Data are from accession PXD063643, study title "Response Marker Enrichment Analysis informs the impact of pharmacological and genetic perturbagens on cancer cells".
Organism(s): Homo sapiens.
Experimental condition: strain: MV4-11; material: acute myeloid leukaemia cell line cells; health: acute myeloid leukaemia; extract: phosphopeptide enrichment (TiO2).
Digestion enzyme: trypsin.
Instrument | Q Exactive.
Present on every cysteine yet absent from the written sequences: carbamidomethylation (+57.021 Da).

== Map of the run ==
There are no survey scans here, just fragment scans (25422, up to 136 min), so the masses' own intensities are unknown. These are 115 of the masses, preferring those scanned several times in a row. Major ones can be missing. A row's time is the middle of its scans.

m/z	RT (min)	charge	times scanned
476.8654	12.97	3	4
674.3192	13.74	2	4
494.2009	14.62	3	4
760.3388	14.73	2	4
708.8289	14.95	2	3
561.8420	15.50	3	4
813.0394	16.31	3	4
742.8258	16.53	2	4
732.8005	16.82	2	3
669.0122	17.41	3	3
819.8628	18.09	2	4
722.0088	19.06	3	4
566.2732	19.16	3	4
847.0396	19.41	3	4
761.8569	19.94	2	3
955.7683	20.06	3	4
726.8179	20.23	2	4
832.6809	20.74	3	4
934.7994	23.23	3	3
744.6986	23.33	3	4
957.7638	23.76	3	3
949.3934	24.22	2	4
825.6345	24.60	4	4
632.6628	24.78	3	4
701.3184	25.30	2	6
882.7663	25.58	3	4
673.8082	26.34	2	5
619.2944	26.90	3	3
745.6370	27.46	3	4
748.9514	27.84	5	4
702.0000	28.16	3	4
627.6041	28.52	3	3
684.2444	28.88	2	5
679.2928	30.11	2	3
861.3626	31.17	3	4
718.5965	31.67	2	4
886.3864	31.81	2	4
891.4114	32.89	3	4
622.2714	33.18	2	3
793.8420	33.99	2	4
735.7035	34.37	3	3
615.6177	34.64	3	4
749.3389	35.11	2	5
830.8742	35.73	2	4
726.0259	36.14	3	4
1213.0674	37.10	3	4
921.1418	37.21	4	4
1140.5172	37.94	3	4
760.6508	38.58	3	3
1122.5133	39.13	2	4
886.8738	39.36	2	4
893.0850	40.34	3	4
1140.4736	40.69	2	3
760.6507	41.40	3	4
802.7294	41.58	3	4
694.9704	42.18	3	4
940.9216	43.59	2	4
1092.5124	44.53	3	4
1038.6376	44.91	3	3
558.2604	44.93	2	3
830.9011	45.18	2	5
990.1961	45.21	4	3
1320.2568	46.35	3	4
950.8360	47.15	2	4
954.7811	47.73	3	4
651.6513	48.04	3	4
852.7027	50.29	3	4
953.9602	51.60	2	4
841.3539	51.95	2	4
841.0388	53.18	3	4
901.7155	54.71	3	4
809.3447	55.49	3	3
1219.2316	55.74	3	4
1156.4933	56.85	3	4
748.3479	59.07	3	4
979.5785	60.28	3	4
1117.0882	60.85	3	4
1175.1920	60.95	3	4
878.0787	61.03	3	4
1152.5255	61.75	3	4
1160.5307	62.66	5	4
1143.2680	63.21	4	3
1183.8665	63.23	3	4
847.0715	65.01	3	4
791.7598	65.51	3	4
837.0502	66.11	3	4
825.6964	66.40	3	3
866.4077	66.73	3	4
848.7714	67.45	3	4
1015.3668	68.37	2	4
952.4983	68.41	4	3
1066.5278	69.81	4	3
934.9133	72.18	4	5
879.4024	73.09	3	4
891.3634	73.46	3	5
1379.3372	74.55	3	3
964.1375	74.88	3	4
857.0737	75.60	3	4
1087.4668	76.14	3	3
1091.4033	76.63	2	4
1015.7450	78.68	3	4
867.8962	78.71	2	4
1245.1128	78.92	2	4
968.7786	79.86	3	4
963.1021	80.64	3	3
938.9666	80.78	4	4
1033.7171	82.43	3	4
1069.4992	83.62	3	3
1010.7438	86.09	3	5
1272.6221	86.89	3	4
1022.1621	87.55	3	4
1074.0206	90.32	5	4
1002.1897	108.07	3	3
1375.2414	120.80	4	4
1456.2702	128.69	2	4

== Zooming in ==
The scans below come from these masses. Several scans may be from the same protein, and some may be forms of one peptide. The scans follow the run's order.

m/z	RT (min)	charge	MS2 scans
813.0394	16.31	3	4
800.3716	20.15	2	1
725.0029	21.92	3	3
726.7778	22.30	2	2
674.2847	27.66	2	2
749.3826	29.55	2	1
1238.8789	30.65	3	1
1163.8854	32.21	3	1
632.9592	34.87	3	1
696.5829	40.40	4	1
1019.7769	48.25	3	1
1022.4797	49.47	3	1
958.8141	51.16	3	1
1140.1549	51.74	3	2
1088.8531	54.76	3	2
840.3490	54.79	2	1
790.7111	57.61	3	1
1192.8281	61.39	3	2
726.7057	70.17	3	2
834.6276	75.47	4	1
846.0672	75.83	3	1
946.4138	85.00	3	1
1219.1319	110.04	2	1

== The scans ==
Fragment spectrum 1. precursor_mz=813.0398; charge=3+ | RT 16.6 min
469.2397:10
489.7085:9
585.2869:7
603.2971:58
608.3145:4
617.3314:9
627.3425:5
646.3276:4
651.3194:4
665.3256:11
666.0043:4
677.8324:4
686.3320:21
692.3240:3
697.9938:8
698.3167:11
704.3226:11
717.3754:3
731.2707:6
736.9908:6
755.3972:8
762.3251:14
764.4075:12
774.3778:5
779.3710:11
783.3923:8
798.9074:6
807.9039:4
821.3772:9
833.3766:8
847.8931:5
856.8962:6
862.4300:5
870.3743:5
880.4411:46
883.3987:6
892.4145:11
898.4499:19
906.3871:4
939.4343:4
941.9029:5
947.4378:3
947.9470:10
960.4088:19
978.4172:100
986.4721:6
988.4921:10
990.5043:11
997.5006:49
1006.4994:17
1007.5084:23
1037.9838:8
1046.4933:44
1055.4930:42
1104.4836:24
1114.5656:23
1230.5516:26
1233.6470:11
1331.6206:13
Putative peptide: TKPTQAAGPSS[Phospho]PQKPPT[Phospho]PEETK
Estimated confidence: 85%
Also possible: TKPTQAAGPS[Phospho]SPQKPPT[Phospho]PEETK (15%)
The doubt is over which residue is modified.
Source protein: DNA repair protein XRCC1 (XRCC1, P18887)
Fragment ions for the first candidate: 469.2397 is int PTQAA; 489.7085 is y8++; 585.2869 is y5-H2O; 603.2971 is y5; 617.3314 is y11-H3PO4++; 627.3425 is b6; 686.3320 is y6-H3PO4; 755.3972 is b8; 783.3923 is y7-H3PO4; 821.3772 is y15-H3PO4++; 856.8962 is y16-H3PO4++; 870.3743 is y15++; 880.4411 is y8-H3PO4; 892.4145 is y17-H3PO4++; 960.4088 is y8-H2O; 978.4172 is y8; 1046.4933 is b20-H3PO4++; 1055.4930 is y20-H3PO4++; 1104.4836 is y20++; 1233.6470 is y11-H3PO4; 1331.6206 is b13

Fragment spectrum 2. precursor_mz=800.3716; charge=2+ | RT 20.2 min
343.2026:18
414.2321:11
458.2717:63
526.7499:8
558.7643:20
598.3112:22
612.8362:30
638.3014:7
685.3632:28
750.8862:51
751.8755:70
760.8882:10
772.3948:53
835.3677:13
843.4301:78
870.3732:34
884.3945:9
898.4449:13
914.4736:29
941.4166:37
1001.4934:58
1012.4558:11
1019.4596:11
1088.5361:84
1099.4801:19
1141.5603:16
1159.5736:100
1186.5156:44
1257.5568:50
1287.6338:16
Putative peptide: TLQASSAASSAS[Phospho]PVSR
Estimated confidence: 80%
Also possible: TLQASSAASS[Phospho]ASPVSR (15%)
The doubt is over which residue is modified.
Source protein: DNA repair protein XRCC1 (XRCC1, P18887)
Fragment ions for the first candidate: 343.2026 is b3; 414.2321 is b4; 458.2717 is y4; 685.3632 is y7-H3PO4; 772.3948 is y8-H3PO4; 843.4301 is y9-H3PO4; 870.3732 is y8; 914.4736 is y10-H3PO4; 941.4166 is y9; 1001.4934 is y11-H3PO4; 1012.4558 is y10; 1088.5361 is y12-H3PO4; 1099.4801 is y11; 1141.5603 is b13-H3PO4; 1159.5736 is y13-H3PO4; 1186.5156 is y12; 1257.5568 is y13; 1287.6338 is y14-H3PO4

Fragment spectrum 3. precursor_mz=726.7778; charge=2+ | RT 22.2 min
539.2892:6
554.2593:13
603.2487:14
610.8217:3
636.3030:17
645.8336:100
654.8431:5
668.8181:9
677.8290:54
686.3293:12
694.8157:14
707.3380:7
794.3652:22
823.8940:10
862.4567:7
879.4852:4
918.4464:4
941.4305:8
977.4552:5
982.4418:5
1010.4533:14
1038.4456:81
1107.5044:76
Putative peptide: SCPS[Phospho]FSASSEGTR
Estimated confidence: 99%
Also possible: nothing close
Source protein: Deoxycytidine kinase (DCK, P27707)
Fragment ions: 554.2593 is y11-H3PO4++; 603.2487 is y11++; 636.3030 is y6; 707.3380 is y7; 794.3652 is y8; 941.4305 is y9; 1010.4533 is y10-H3PO4; 1107.5044 is y11-H3PO4

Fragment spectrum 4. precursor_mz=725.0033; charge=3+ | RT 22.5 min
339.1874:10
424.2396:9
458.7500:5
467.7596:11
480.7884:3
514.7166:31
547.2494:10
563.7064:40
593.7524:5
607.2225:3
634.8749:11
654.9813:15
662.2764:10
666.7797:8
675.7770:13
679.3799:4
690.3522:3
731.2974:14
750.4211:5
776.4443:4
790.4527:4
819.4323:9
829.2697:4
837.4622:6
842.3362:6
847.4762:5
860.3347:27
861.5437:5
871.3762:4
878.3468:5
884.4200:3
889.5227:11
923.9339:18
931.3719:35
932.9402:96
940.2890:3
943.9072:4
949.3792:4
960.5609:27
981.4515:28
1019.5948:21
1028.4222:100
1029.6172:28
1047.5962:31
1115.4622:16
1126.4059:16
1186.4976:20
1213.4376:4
Putative peptide: LPPRQPTVASPAES[Phospho]DEENR
Estimated confidence: 99%
Also possible: nothing close
Source protein: DNA-binding protein SATB1 (SATB1, Q01826)
Fragment ions: 480.7884 is b9++; 514.7166 is y9-H3PO4++; 547.2494 is y4; 563.7064 is y9++; 593.7524 is y11-H3PO4++; 607.2225 is y10++; 662.2764 is y5; 731.2974 is y6-H3PO4; 790.4527 is b7; 829.2697 is y6; 860.3347 is y7-H3PO4; 884.4200 is y16-H3PO4++; 889.5227 is b8; 931.3719 is y8-H3PO4; 932.9402 is y17-H3PO4++; 940.2890 is y7-H2O; 960.5609 is b9; 1019.5948 is a10; 1028.4222 is y9-H3PO4; 1047.5962 is b10; 1115.4622 is y10-H3PO4; 1126.4059 is y9; 1186.4976 is y11-H3PO4; 1213.4376 is y10

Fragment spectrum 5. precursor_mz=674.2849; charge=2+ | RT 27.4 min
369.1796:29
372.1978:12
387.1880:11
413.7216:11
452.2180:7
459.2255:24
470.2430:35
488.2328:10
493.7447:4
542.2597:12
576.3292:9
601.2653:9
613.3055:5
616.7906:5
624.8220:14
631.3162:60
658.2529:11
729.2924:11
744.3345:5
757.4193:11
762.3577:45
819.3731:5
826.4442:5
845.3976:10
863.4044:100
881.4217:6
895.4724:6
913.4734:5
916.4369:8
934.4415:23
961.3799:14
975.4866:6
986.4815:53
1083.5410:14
Putative peptide: [Acetyl]-ATTATMATSGS[Phospho]AR
Estimated confidence: 75%
Also possible: [Acetyl]-ATTATMATS[Phospho]GSAR (20%)
The doubt is over which residue is modified.
Source protein: Eukaryotic initiation factor 4A-III (EIF4A3, P38919)
Fragment ions for the first candidate: 369.1796 is b4-H2O; 372.1978 is y4-H3PO4; 387.1880 is b4; 459.2255 is y5-H3PO4; 488.2328 is b5; 601.2653 is b6-H2O; 631.3162 is y7-H3PO4; 658.2529 is y6; 729.2924 is y7; 762.3577 is y8-H3PO4; 863.4044 is y9-H3PO4; 934.4415 is y10-H3PO4; 961.3799 is y9

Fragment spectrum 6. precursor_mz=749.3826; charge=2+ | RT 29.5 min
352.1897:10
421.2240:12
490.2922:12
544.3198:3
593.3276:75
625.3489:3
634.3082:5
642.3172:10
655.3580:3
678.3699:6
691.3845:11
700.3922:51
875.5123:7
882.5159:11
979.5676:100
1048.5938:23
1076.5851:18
Putative peptide: TLHS[Phospho]PPLQLQQR
Estimated confidence: 90%
Also possible: nothing close
Source protein: Inositol hexakisphosphate and diphosphoinositol-pentakisphosphate kinase 1 (PPIP5K1, Q6PFW1)
Fragment ions: 421.2240 is b4-H3PO4; 490.2922 is y8++; 544.3198 is y4; 593.3276 is y10-H3PO4++; 642.3172 is y10++; 655.3580 is y5-NH3; 700.3922 is precursor-H3PO4++; 882.5159 is y7; 979.5676 is y8; 1048.5938 is y9-H3PO4

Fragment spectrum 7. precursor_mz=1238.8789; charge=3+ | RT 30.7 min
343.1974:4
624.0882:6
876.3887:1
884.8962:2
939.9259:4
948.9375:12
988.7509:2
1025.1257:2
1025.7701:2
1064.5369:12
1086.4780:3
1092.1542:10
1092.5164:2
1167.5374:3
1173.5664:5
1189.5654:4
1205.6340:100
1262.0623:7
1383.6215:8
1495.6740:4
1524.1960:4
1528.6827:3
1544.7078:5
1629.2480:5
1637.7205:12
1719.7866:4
Putative peptide: RLLGPAPEDDGGHNDHSQPQASQDQDSHTLS[Phospho]PQV with an M+1 precursor
Estimated confidence: 40%
Also possible: RLLGPAPEDDGGHNDHSQPQASQDQDS[Phospho]HTLSPQV with an M+1 precursor (10%); RLLGPAPEDDGGHNDHSQPQASQDQDSHT[Phospho]LSPQV with an M+1 precursor (10%); none of these (40%)
The doubt is over which residue is modified.
Source protein: Zinc finger protein 592 (ZNF592, Q92610), if the peptide is right
Fragment ions for the first candidate: 343.1974 is y3; 876.3887 is b17-NH3++; 884.8962 is b17++; 939.9259 is b18-H2O++; 948.9375 is b18++; 1064.5369 is b10; 1262.0623 is b24++; 1383.6215 is b26++; 1495.6740 is b28++; 1544.7078 is b15; 1719.7866 is y16-H3PO4

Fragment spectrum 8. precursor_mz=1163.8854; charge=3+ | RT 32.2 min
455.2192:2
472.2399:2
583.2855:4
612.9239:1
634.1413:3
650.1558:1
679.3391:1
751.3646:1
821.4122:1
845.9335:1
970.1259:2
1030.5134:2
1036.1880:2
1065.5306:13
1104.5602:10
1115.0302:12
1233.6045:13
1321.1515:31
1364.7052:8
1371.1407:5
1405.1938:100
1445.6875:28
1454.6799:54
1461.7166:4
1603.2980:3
Putative peptide: TGQPAQPAPSAQQPPRPPAS[Phospho]PDEPSVAASSVGSSR
Estimated confidence: 90%
Also possible: nothing close
Source protein: Microtubule cross-linking factor 2 (MTCL2, O94964)
Fragment ions: 455.2192 is b5; 583.2855 is b6; 679.3391 is y7; 751.3646 is b8; 821.4122 is y9; 1065.5306 is y22-H3PO4++; 1104.5602 is y12; 1233.6045 is y13; 1321.1515 is y27-H3PO4++; 1405.1938 is y29-H3PO4++; 1445.6875 is y15

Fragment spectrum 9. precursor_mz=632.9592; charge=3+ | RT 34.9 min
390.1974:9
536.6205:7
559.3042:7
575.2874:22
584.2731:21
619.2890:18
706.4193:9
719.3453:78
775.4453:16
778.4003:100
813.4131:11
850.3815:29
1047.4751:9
Putative peptide: SSS[Phospho]PIRLPEMSGGQTNR
Estimated confidence: 65%
Also possible: SS[Phospho]SPIRLPEMSGGQTNR (15%); S[Phospho]SSPIRLPEMSGGQTNR (10%)
The doubt is over which residue is modified.
Source protein: 1-phosphatidylinositol 3-phosphate 5-kinase (PIKFYVE, Q9Y2I7)
Fragment ions for the first candidate: 575.2874 is y5; 706.4193 is int PIRLPE; 719.3453 is y7; 778.4003 is y14++; 850.3815 is y8; 1047.4751 is b9

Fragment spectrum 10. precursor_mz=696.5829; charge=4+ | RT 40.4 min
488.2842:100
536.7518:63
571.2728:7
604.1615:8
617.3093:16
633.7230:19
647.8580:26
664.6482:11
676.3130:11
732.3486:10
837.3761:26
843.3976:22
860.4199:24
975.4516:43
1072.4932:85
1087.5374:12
Putative peptide: S[Phospho]PTSPSHLTHFKPLTPDQDEPPFK
Estimated confidence: 50%
Also possible: SPTS[Phospho]PSHLTHFKPLTPDQDEPPFK (25%); SPTSPS[Phospho]HLTHFKPLTPDQDEPPFK (5%); none of these (20%)
The doubt is over which residue is modified.
Source protein: 1-phosphatidylinositol 3-phosphate 5-kinase (PIKFYVE, Q9Y2I7), if the peptide is right
Fragment ions for the first candidate: 488.2842 is y4; 536.7518 is y9++; 571.2728 is b15+++; 676.3130 is b7-H3PO4; 732.3486 is y6; 843.3976 is y7-NH3; 860.4199 is y7; 975.4516 is y8; 1072.4932 is y9

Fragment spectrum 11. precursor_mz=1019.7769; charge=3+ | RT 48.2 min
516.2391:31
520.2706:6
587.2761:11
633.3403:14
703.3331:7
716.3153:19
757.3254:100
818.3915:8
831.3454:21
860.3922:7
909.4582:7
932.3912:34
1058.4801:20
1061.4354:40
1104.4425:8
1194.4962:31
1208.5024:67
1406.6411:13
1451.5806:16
Putative peptide: IKGSS[Phospho]PGIQDTLEAEDGAFETDEAPEDR
Estimated confidence: 65%
Also possible: IKGS[Phospho]SPGIQDTLEAEDGAFETDEAPEDR (15%); IKGSSPGIQDT[Phospho]LEAEDGAFETDEAPEDR (5%)
The doubt is over which residue is modified.
Source protein: WD repeat-containing protein 3 (WDR3, Q9UNX4)
Fragment ions for the first candidate: 516.2391 is y4; 587.2761 is y5; 716.3153 is y6; 831.3454 is y7; 932.3912 is y8; 1061.4354 is y9; 1208.5024 is y10; 1406.6411 is b13; 1451.5806 is y13

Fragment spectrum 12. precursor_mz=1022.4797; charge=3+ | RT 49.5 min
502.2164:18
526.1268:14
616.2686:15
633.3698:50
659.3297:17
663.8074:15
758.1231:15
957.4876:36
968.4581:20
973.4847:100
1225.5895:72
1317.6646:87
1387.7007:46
Putative peptide: GTDDLNPVTSTPAKPSS[Phospho]PPPEFSFNTPGK
Estimated confidence: 25%
Also possible: GTDDLNPVTST[Phospho]PAKPSSPPPEFSFNTPGK (15%); GTDDLNPVTS[Phospho]TPAKPSSPPPEFSFNTPGK (10%); GTDDLNPVTSTPAKPS[Phospho]SPPPEFSFNTPGK (5%); none of these (45%)
The doubt is over which residue is modified.
Source protein: Zinc transporter 6 (SLC30A6, Q6NXT4), if the peptide is right
Fragment ions for the first candidate: 502.2164 is b5; 659.3297 is y12++; 1225.5895 is y23++; 1317.6646 is y12

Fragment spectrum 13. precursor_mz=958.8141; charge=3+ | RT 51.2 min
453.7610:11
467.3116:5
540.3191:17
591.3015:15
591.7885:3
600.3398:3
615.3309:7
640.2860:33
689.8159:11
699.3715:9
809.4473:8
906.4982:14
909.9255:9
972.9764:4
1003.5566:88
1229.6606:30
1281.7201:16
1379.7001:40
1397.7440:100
Putative peptide: RKT[Phospho]VS[Phospho]FSAIEVVPAPEPPPATPPQAK
Estimated confidence: 35%
Also possible: RKT[Phospho]VSFS[Phospho]AIEVVPAPEPPPATPPQAK (30%); RKTVS[Phospho]FS[Phospho]AIEVVPAPEPPPATPPQAK (25%)
The doubt is over which residue is modified.
Source protein: Histone-lysine N-methyltransferase SETD1A (SETD1A, O15047)
Fragment ions for the first candidate: 453.7610 is y9++; 467.3116 is b4-H3PO4; 540.3191 is y5; 615.3309 is y12++; 640.2860 is b10++; 689.8159 is b11++; 699.3715 is y14++; 809.4473 is y8; 906.4982 is y9; 1003.5566 is y10; 1229.6606 is y12; 1379.7001 is b12-H3PO4; 1397.7440 is y14

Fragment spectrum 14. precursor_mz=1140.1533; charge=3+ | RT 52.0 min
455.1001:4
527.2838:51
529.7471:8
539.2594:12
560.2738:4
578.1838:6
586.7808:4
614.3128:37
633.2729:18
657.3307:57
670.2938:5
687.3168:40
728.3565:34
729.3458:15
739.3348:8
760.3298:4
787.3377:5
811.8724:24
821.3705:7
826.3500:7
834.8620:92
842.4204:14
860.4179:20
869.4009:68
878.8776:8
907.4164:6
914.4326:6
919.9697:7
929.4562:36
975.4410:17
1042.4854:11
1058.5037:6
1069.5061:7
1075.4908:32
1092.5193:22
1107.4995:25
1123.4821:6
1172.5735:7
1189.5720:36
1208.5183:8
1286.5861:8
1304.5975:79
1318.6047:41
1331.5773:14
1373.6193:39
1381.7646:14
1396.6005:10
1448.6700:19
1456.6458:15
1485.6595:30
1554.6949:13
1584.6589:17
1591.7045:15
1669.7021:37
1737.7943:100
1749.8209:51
Putative peptide: KALSEEMADTLEEGSASPTS[Phospho]PDYSLDSPGPEK
Estimated confidence: 95%
Also possible: nothing close
Source protein: SAM and SH3 domain-containing protein 3 (SASH3, O75995)
Fragment ions: 527.2838 is y5; 529.7471 is b10-H2O++; 578.1838 is int PTS[Phospho]PD; 586.7808 is b11-NH3++; 614.3128 is y6; 687.3168 is y13-H3PO4++; 729.3458 is y7; 826.3500 is y15-H2O++; 842.4204 is y8; 860.4179 is b8; 878.8776 is y16++; 929.4562 is y9; 975.4410 is b9; 1075.4908 is y10-NH3; 1092.5193 is y10; 1107.4995 is precursor-H3PO4+++; 1189.5720 is b11; 1286.5861 is y12-H2O; 1304.5975 is y12; 1318.6047 is b12; 1373.6193 is y13-H3PO4; 1396.6005 is y27-H3PO4++; 1591.7045 is b15; 1669.7021 is y15

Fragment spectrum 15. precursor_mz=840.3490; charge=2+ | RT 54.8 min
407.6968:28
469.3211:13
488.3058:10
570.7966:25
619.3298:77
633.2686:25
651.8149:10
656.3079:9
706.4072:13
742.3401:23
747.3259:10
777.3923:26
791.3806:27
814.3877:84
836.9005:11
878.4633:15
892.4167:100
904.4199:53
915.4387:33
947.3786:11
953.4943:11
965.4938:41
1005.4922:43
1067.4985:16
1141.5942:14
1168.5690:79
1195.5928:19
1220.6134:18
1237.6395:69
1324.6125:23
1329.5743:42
Putative peptide: S[Phospho]MGETESGDAFLDLK
Estimated confidence: 85%
Also possible: none of these (15%)
Source protein: Eukaryotic translation initiation factor 4E transporter (EIF4ENIF1, Q9NRA8)
Fragment ions: 488.3058 is y4; 706.4072 is y6; 878.4633 is y8; 965.4938 is y9; 1195.5928 is y11; 1324.6125 is y12

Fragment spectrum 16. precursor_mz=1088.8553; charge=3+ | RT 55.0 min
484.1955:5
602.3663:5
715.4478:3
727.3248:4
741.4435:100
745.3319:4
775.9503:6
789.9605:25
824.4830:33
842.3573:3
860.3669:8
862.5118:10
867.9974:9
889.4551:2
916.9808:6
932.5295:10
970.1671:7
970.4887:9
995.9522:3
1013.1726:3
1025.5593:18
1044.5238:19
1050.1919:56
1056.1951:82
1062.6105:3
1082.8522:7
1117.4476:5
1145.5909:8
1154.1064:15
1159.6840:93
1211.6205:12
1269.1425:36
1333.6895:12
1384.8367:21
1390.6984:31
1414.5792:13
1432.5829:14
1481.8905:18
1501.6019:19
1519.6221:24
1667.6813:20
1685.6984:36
Putative peptide: EEKDKDDQEWESPS[Phospho]PPKPTVFISGVIAR
Estimated confidence: 99%
Also possible: nothing close
Source protein: Death-associated protein 1 (DAP, P51397)
Fragment ions: 484.1955 is b4-H2O; 602.3663 is y6; 715.4478 is y7; 727.3248 is b6-H2O; 741.4435 is y14++; 745.3319 is b6; 775.9503 is y15-H3PO4++; 824.4830 is y16-H3PO4++; 842.3573 is b7-H2O; 860.3669 is b7; 862.5118 is y8; 867.9974 is y17-H3PO4++; 916.9808 is y17++; 932.5295 is y18-H3PO4++; 1025.5593 is y19-H3PO4++; 1056.1951 is precursor-H3PO4+++; 1062.6105 is y10; 1082.8522 is precursor-H2O+++; 1117.4476 is b9; 1154.1064 is y21-H3PO4++; 1159.6840 is y11; 1211.6205 is y22-H3PO4++; 1269.1425 is y23-H3PO4++; 1384.8367 is y13; 1390.6984 is y25-H3PO4++; 1414.5792 is b11-H2O; 1432.5829 is b11; 1481.8905 is y14; 1501.6019 is b12-H2O; 1519.6221 is b12; 1685.6984 is b14-H3PO4

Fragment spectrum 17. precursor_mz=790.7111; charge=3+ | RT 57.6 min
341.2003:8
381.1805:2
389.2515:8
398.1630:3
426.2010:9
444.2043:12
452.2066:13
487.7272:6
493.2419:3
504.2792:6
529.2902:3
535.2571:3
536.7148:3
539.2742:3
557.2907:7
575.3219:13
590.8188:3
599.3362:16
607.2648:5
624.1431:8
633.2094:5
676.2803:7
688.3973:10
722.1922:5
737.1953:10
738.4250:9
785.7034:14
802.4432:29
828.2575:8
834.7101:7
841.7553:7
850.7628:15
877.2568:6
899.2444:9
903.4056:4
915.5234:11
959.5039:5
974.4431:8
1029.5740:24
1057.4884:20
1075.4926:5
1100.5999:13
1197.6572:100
Putative peptide: TRT[Phospho]PAS[Phospho]INATPANINLADLTR
Estimated confidence: 70%
Also possible: T[Phospho]RTPAS[Phospho]INATPANINLADLTR (20%); T[Phospho]RT[Phospho]PASINATPANINLADLTR (5%)
The doubt is over which residue is modified.
Source protein: Transcription elongation factor SPT6 (SUPT6H, Q7KZ85)
Fragment ions for the first candidate: 389.2515 is y3; 452.2066 is b8-H3PO4++; 487.7272 is b9-H3PO4++; 504.2792 is y4; 536.7148 is b9++; 575.3219 is y5; 590.8188 is y11-NH3++; 599.3362 is y11++; 607.2648 is b5; 676.2803 is b6-H3PO4; 688.3973 is y6; 802.4432 is y7; 903.4056 is b8-H3PO4; 915.5234 is y8; 974.4431 is b9-H3PO4; 1029.5740 is y9; 1075.4926 is b10-H3PO4; 1100.5999 is y10; 1197.6572 is y11

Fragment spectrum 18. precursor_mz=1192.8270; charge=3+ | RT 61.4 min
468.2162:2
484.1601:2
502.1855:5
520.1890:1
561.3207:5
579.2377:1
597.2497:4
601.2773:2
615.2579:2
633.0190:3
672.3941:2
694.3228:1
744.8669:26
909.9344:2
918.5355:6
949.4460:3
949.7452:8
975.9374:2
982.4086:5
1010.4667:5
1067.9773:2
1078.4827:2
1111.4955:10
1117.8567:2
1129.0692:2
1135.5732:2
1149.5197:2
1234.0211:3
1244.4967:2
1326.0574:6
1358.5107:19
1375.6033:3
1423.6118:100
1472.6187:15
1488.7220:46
Putative peptide: DSTESIPVS[Phospho]DEDSDAMVDDPNDEDFVPFRPR
Estimated confidence: 85%
Also possible: none of these (15%)
Source protein: Zinc finger MYM-type protein 3 (ZMYM3, Q14202)
Fragment ions: 520.1890 is b5; 615.2579 is b6-H2O; 672.3941 is y5; 744.8669 is y12++; 918.5355 is y7; 1010.4667 is y17++; 1067.9773 is y18++; 1111.4955 is y19++; 1423.6118 is y25-H3PO4++; 1472.6187 is y25++; 1488.7220 is y12

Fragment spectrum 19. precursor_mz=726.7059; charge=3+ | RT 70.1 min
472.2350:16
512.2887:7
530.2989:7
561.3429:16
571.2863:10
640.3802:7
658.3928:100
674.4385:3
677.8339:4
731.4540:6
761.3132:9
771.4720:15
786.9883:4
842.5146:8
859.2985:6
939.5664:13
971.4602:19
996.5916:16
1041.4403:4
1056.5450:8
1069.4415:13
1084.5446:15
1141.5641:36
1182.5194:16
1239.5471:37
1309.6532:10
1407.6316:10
Putative peptide: [Gln->pyro-Glu]-QDDS[Phospho]PPRPIIGPALPPGFIK
Estimated confidence: 90%
Also possible: nothing close
Source protein: GPALPP motifs-containing protein 1 (GPALPP1, Q8IXQ4)
Fragment ions: 512.2887 is int PPGFI; 561.3429 is y5; 571.2863 is b11-H3PO4++; 658.3928 is y6; 674.4385 is int PPRPII; 761.3132 is b7-H3PO4; 771.4720 is y7; 786.9883 is y15++; 842.5146 is y8; 859.2985 is b7; 939.5664 is y9; 971.4602 is b9-H3PO4; 996.5916 is y10; 1041.4403 is a9; 1069.4415 is b9; 1084.5446 is b10-H3PO4; 1141.5641 is b11-H3PO4; 1182.5194 is b10; 1239.5471 is b11; 1309.6532 is b13-H3PO4; 1407.6316 is b13

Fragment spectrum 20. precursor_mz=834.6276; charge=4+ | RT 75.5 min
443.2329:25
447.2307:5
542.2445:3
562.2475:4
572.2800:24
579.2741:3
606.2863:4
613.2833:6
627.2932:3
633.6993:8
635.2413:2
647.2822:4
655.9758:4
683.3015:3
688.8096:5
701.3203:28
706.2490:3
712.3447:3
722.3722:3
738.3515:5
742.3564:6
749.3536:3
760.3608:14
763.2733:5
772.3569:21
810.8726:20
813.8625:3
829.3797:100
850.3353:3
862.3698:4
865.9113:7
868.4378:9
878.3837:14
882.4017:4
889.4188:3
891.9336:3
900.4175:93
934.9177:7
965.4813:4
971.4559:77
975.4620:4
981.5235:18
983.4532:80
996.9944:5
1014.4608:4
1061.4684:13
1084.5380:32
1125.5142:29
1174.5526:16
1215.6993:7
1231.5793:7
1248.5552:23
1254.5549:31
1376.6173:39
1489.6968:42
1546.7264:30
Putative peptide: DSLGDFIEHYAQLGPSS[Phospho]PEQLAAGAEEGGGPR
Estimated confidence: 80%
Also possible: DSLGDFIEHYAQLGPS[Phospho]SPEQLAAGAEEGGGPR (10%)
The doubt is over which residue is modified.
Source protein: Transcriptional regulator protein Pur-beta (PURB, Q96QR8)
Fragment ions for the first candidate: 443.2329 is y5; 572.2800 is y6; 688.8096 is b12++; 701.3203 is y7; 706.2490 is int PSS[Phospho]PEQ; 772.3569 is y8; 829.3797 is y9; 865.9113 is b16++; 882.4017 is y10-H2O; 900.4175 is y10; 971.4559 is y11; 1014.4608 is b9; 1084.5380 is y12; 1248.5552 is b11; 1376.6173 is b12; 1489.6968 is b13; 1546.7264 is b14

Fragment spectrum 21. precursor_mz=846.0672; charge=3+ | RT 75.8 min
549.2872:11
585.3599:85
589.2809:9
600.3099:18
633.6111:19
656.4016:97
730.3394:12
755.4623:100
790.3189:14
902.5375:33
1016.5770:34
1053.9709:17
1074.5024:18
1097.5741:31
Putative peptide: AENGLLM[Oxidation]T[Phospho]PCYTANFVAPEVLK with an M+2 precursor
Estimated confidence: 30%
Also possible: AENGLLM[Oxidation]TPCYT[Phospho]ANFVAPEVLK with an M+2 precursor (10%); AENGLLM[Oxidation]TPCY[Phospho]TANFVAPEVLK with an M+2 precursor (10%); none of these (50%)
The doubt is over which residue is modified.
Source protein: Ribosomal protein S6 kinase alpha-1 (RPS6KA1, Q15418) (or a close relative), if the peptide is right
Fragment ions for the first candidate: 585.3599 is y5; 656.4016 is y6; 755.4623 is y7; 902.5375 is y8; 1016.5770 is y9

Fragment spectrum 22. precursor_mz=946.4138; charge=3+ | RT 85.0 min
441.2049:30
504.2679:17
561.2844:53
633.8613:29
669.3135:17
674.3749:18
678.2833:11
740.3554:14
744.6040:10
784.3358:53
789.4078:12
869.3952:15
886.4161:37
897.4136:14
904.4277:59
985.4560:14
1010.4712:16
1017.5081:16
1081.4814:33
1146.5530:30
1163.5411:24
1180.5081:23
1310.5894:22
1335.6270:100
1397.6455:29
Putative peptide: unassigned

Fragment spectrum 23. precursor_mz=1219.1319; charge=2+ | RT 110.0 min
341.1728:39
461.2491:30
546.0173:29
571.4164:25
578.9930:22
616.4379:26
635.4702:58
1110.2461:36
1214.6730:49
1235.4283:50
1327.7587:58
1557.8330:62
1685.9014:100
Putative peptide: S[Phospho]ASLLSLQTELLLDLVAEAQSR
Estimated confidence: 25%
Also possible: SAS[Phospho]LLSLQTELLLDLVAEAQSR (20%); SASLLS[Phospho]LQTELLLDLVAEAQSR (10%); none of these (45%)
The doubt is over which residue is modified.
Source protein: G-protein-signaling modulator 3 (GPSM3, Q9Y4H4), if the peptide is right
Fragment ions for the first candidate: 461.2491 is y4; 1214.6730 is y11; 1327.7587 is y12; 1557.8330 is y14; 1685.9014 is y15

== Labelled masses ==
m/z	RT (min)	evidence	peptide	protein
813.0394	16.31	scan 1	TKPTQAAGPSS[Phospho]PQKPPT[Phospho]PEETK (site uncertain)	XRCC1
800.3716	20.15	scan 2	TLQASSAASSAS[Phospho]PVSR (site uncertain)	XRCC1
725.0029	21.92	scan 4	LPPRQPTVASPAES[Phospho]DEENR	SATB1
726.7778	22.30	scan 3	SCPS[Phospho]FSASSEGTR	DCK
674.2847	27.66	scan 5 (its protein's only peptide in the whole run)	[Acetyl]-ATTATMATSGS[Phospho]AR (site uncertain)	EIF4A3 (rests on one peptide)
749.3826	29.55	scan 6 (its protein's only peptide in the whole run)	TLHS[Phospho]PPLQLQQR	PPIP5K1 (rests on one peptide)
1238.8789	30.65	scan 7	RLLGPAPEDDGGHNDHSQPQASQDQDSHTLS[Phospho]PQV with an M+1 precursor (only a guess)	ZNF592, if the peptide is right
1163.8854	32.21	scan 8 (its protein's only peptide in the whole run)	TGQPAQPAPSAQQPPRPPAS[Phospho]PDEPSVAASSVGSSR	MTCL2 (rests on one peptide)
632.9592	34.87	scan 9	SSS[Phospho]PIRLPEMSGGQTNR (site uncertain)	PIKFYVE
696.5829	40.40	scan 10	S[Phospho]PTSPSHLTHFKPLTPDQDEPPFK (uncertain)	PIKFYVE, if the peptide is right
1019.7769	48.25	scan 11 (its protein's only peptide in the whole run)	IKGSS[Phospho]PGIQDTLEAEDGAFETDEAPEDR (site uncertain)	WDR3 (rests on one peptide)
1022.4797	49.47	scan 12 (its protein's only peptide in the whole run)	GTDDLNPVTSTPAKPSS[Phospho]PPPEFSFNTPGK (only a guess)	SLC30A6, if the peptide is right (rests on one peptide)
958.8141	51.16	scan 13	RKT[Phospho]VS[Phospho]FSAIEVVPAPEPPPATPPQAK (site uncertain)	SETD1A
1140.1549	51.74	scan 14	KALSEEMADTLEEGSASPTS[Phospho]PDYSLDSPGPEK	SASH3
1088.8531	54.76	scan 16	EEKDKDDQEWESPS[Phospho]PPKPTVFISGVIAR	DAP
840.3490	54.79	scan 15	S[Phospho]MGETESGDAFLDLK	EIF4ENIF1
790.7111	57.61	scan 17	TRT[Phospho]PAS[Phospho]INATPANINLADLTR (site uncertain)	SUPT6H
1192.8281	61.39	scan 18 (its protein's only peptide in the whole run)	DSTESIPVS[Phospho]DEDSDAMVDDPNDEDFVPFRPR	ZMYM3 (rests on one peptide)
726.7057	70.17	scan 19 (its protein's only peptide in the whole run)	[Gln->pyro-Glu]-QDDS[Phospho]PPRPIIGPALPPGFIK	GPALPP1 (rests on one peptide)
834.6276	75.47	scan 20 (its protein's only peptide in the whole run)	DSLGDFIEHYAQLGPSS[Phospho]PEQLAAGAEEGGGPR (site uncertain)	PURB (rests on one peptide)
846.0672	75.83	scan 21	AENGLLM[Oxidation]T[Phospho]PCYTANFVAPEVLK with an M+2 precursor (only a guess)	RPS6KA1 (or a close relative), if the peptide is right
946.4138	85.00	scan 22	unlabelled	-
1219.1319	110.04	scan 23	S[Phospho]ASLLSLQTELLLDLVAEAQSR (only a guess)	GPSM3, if the peptide is right

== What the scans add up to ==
- Scans 1 and 2: 2 peptides of DNA repair protein XRCC1 (XRCC1, P18887). These scans cover residues 215-230 and 437-458 of its 633 residues.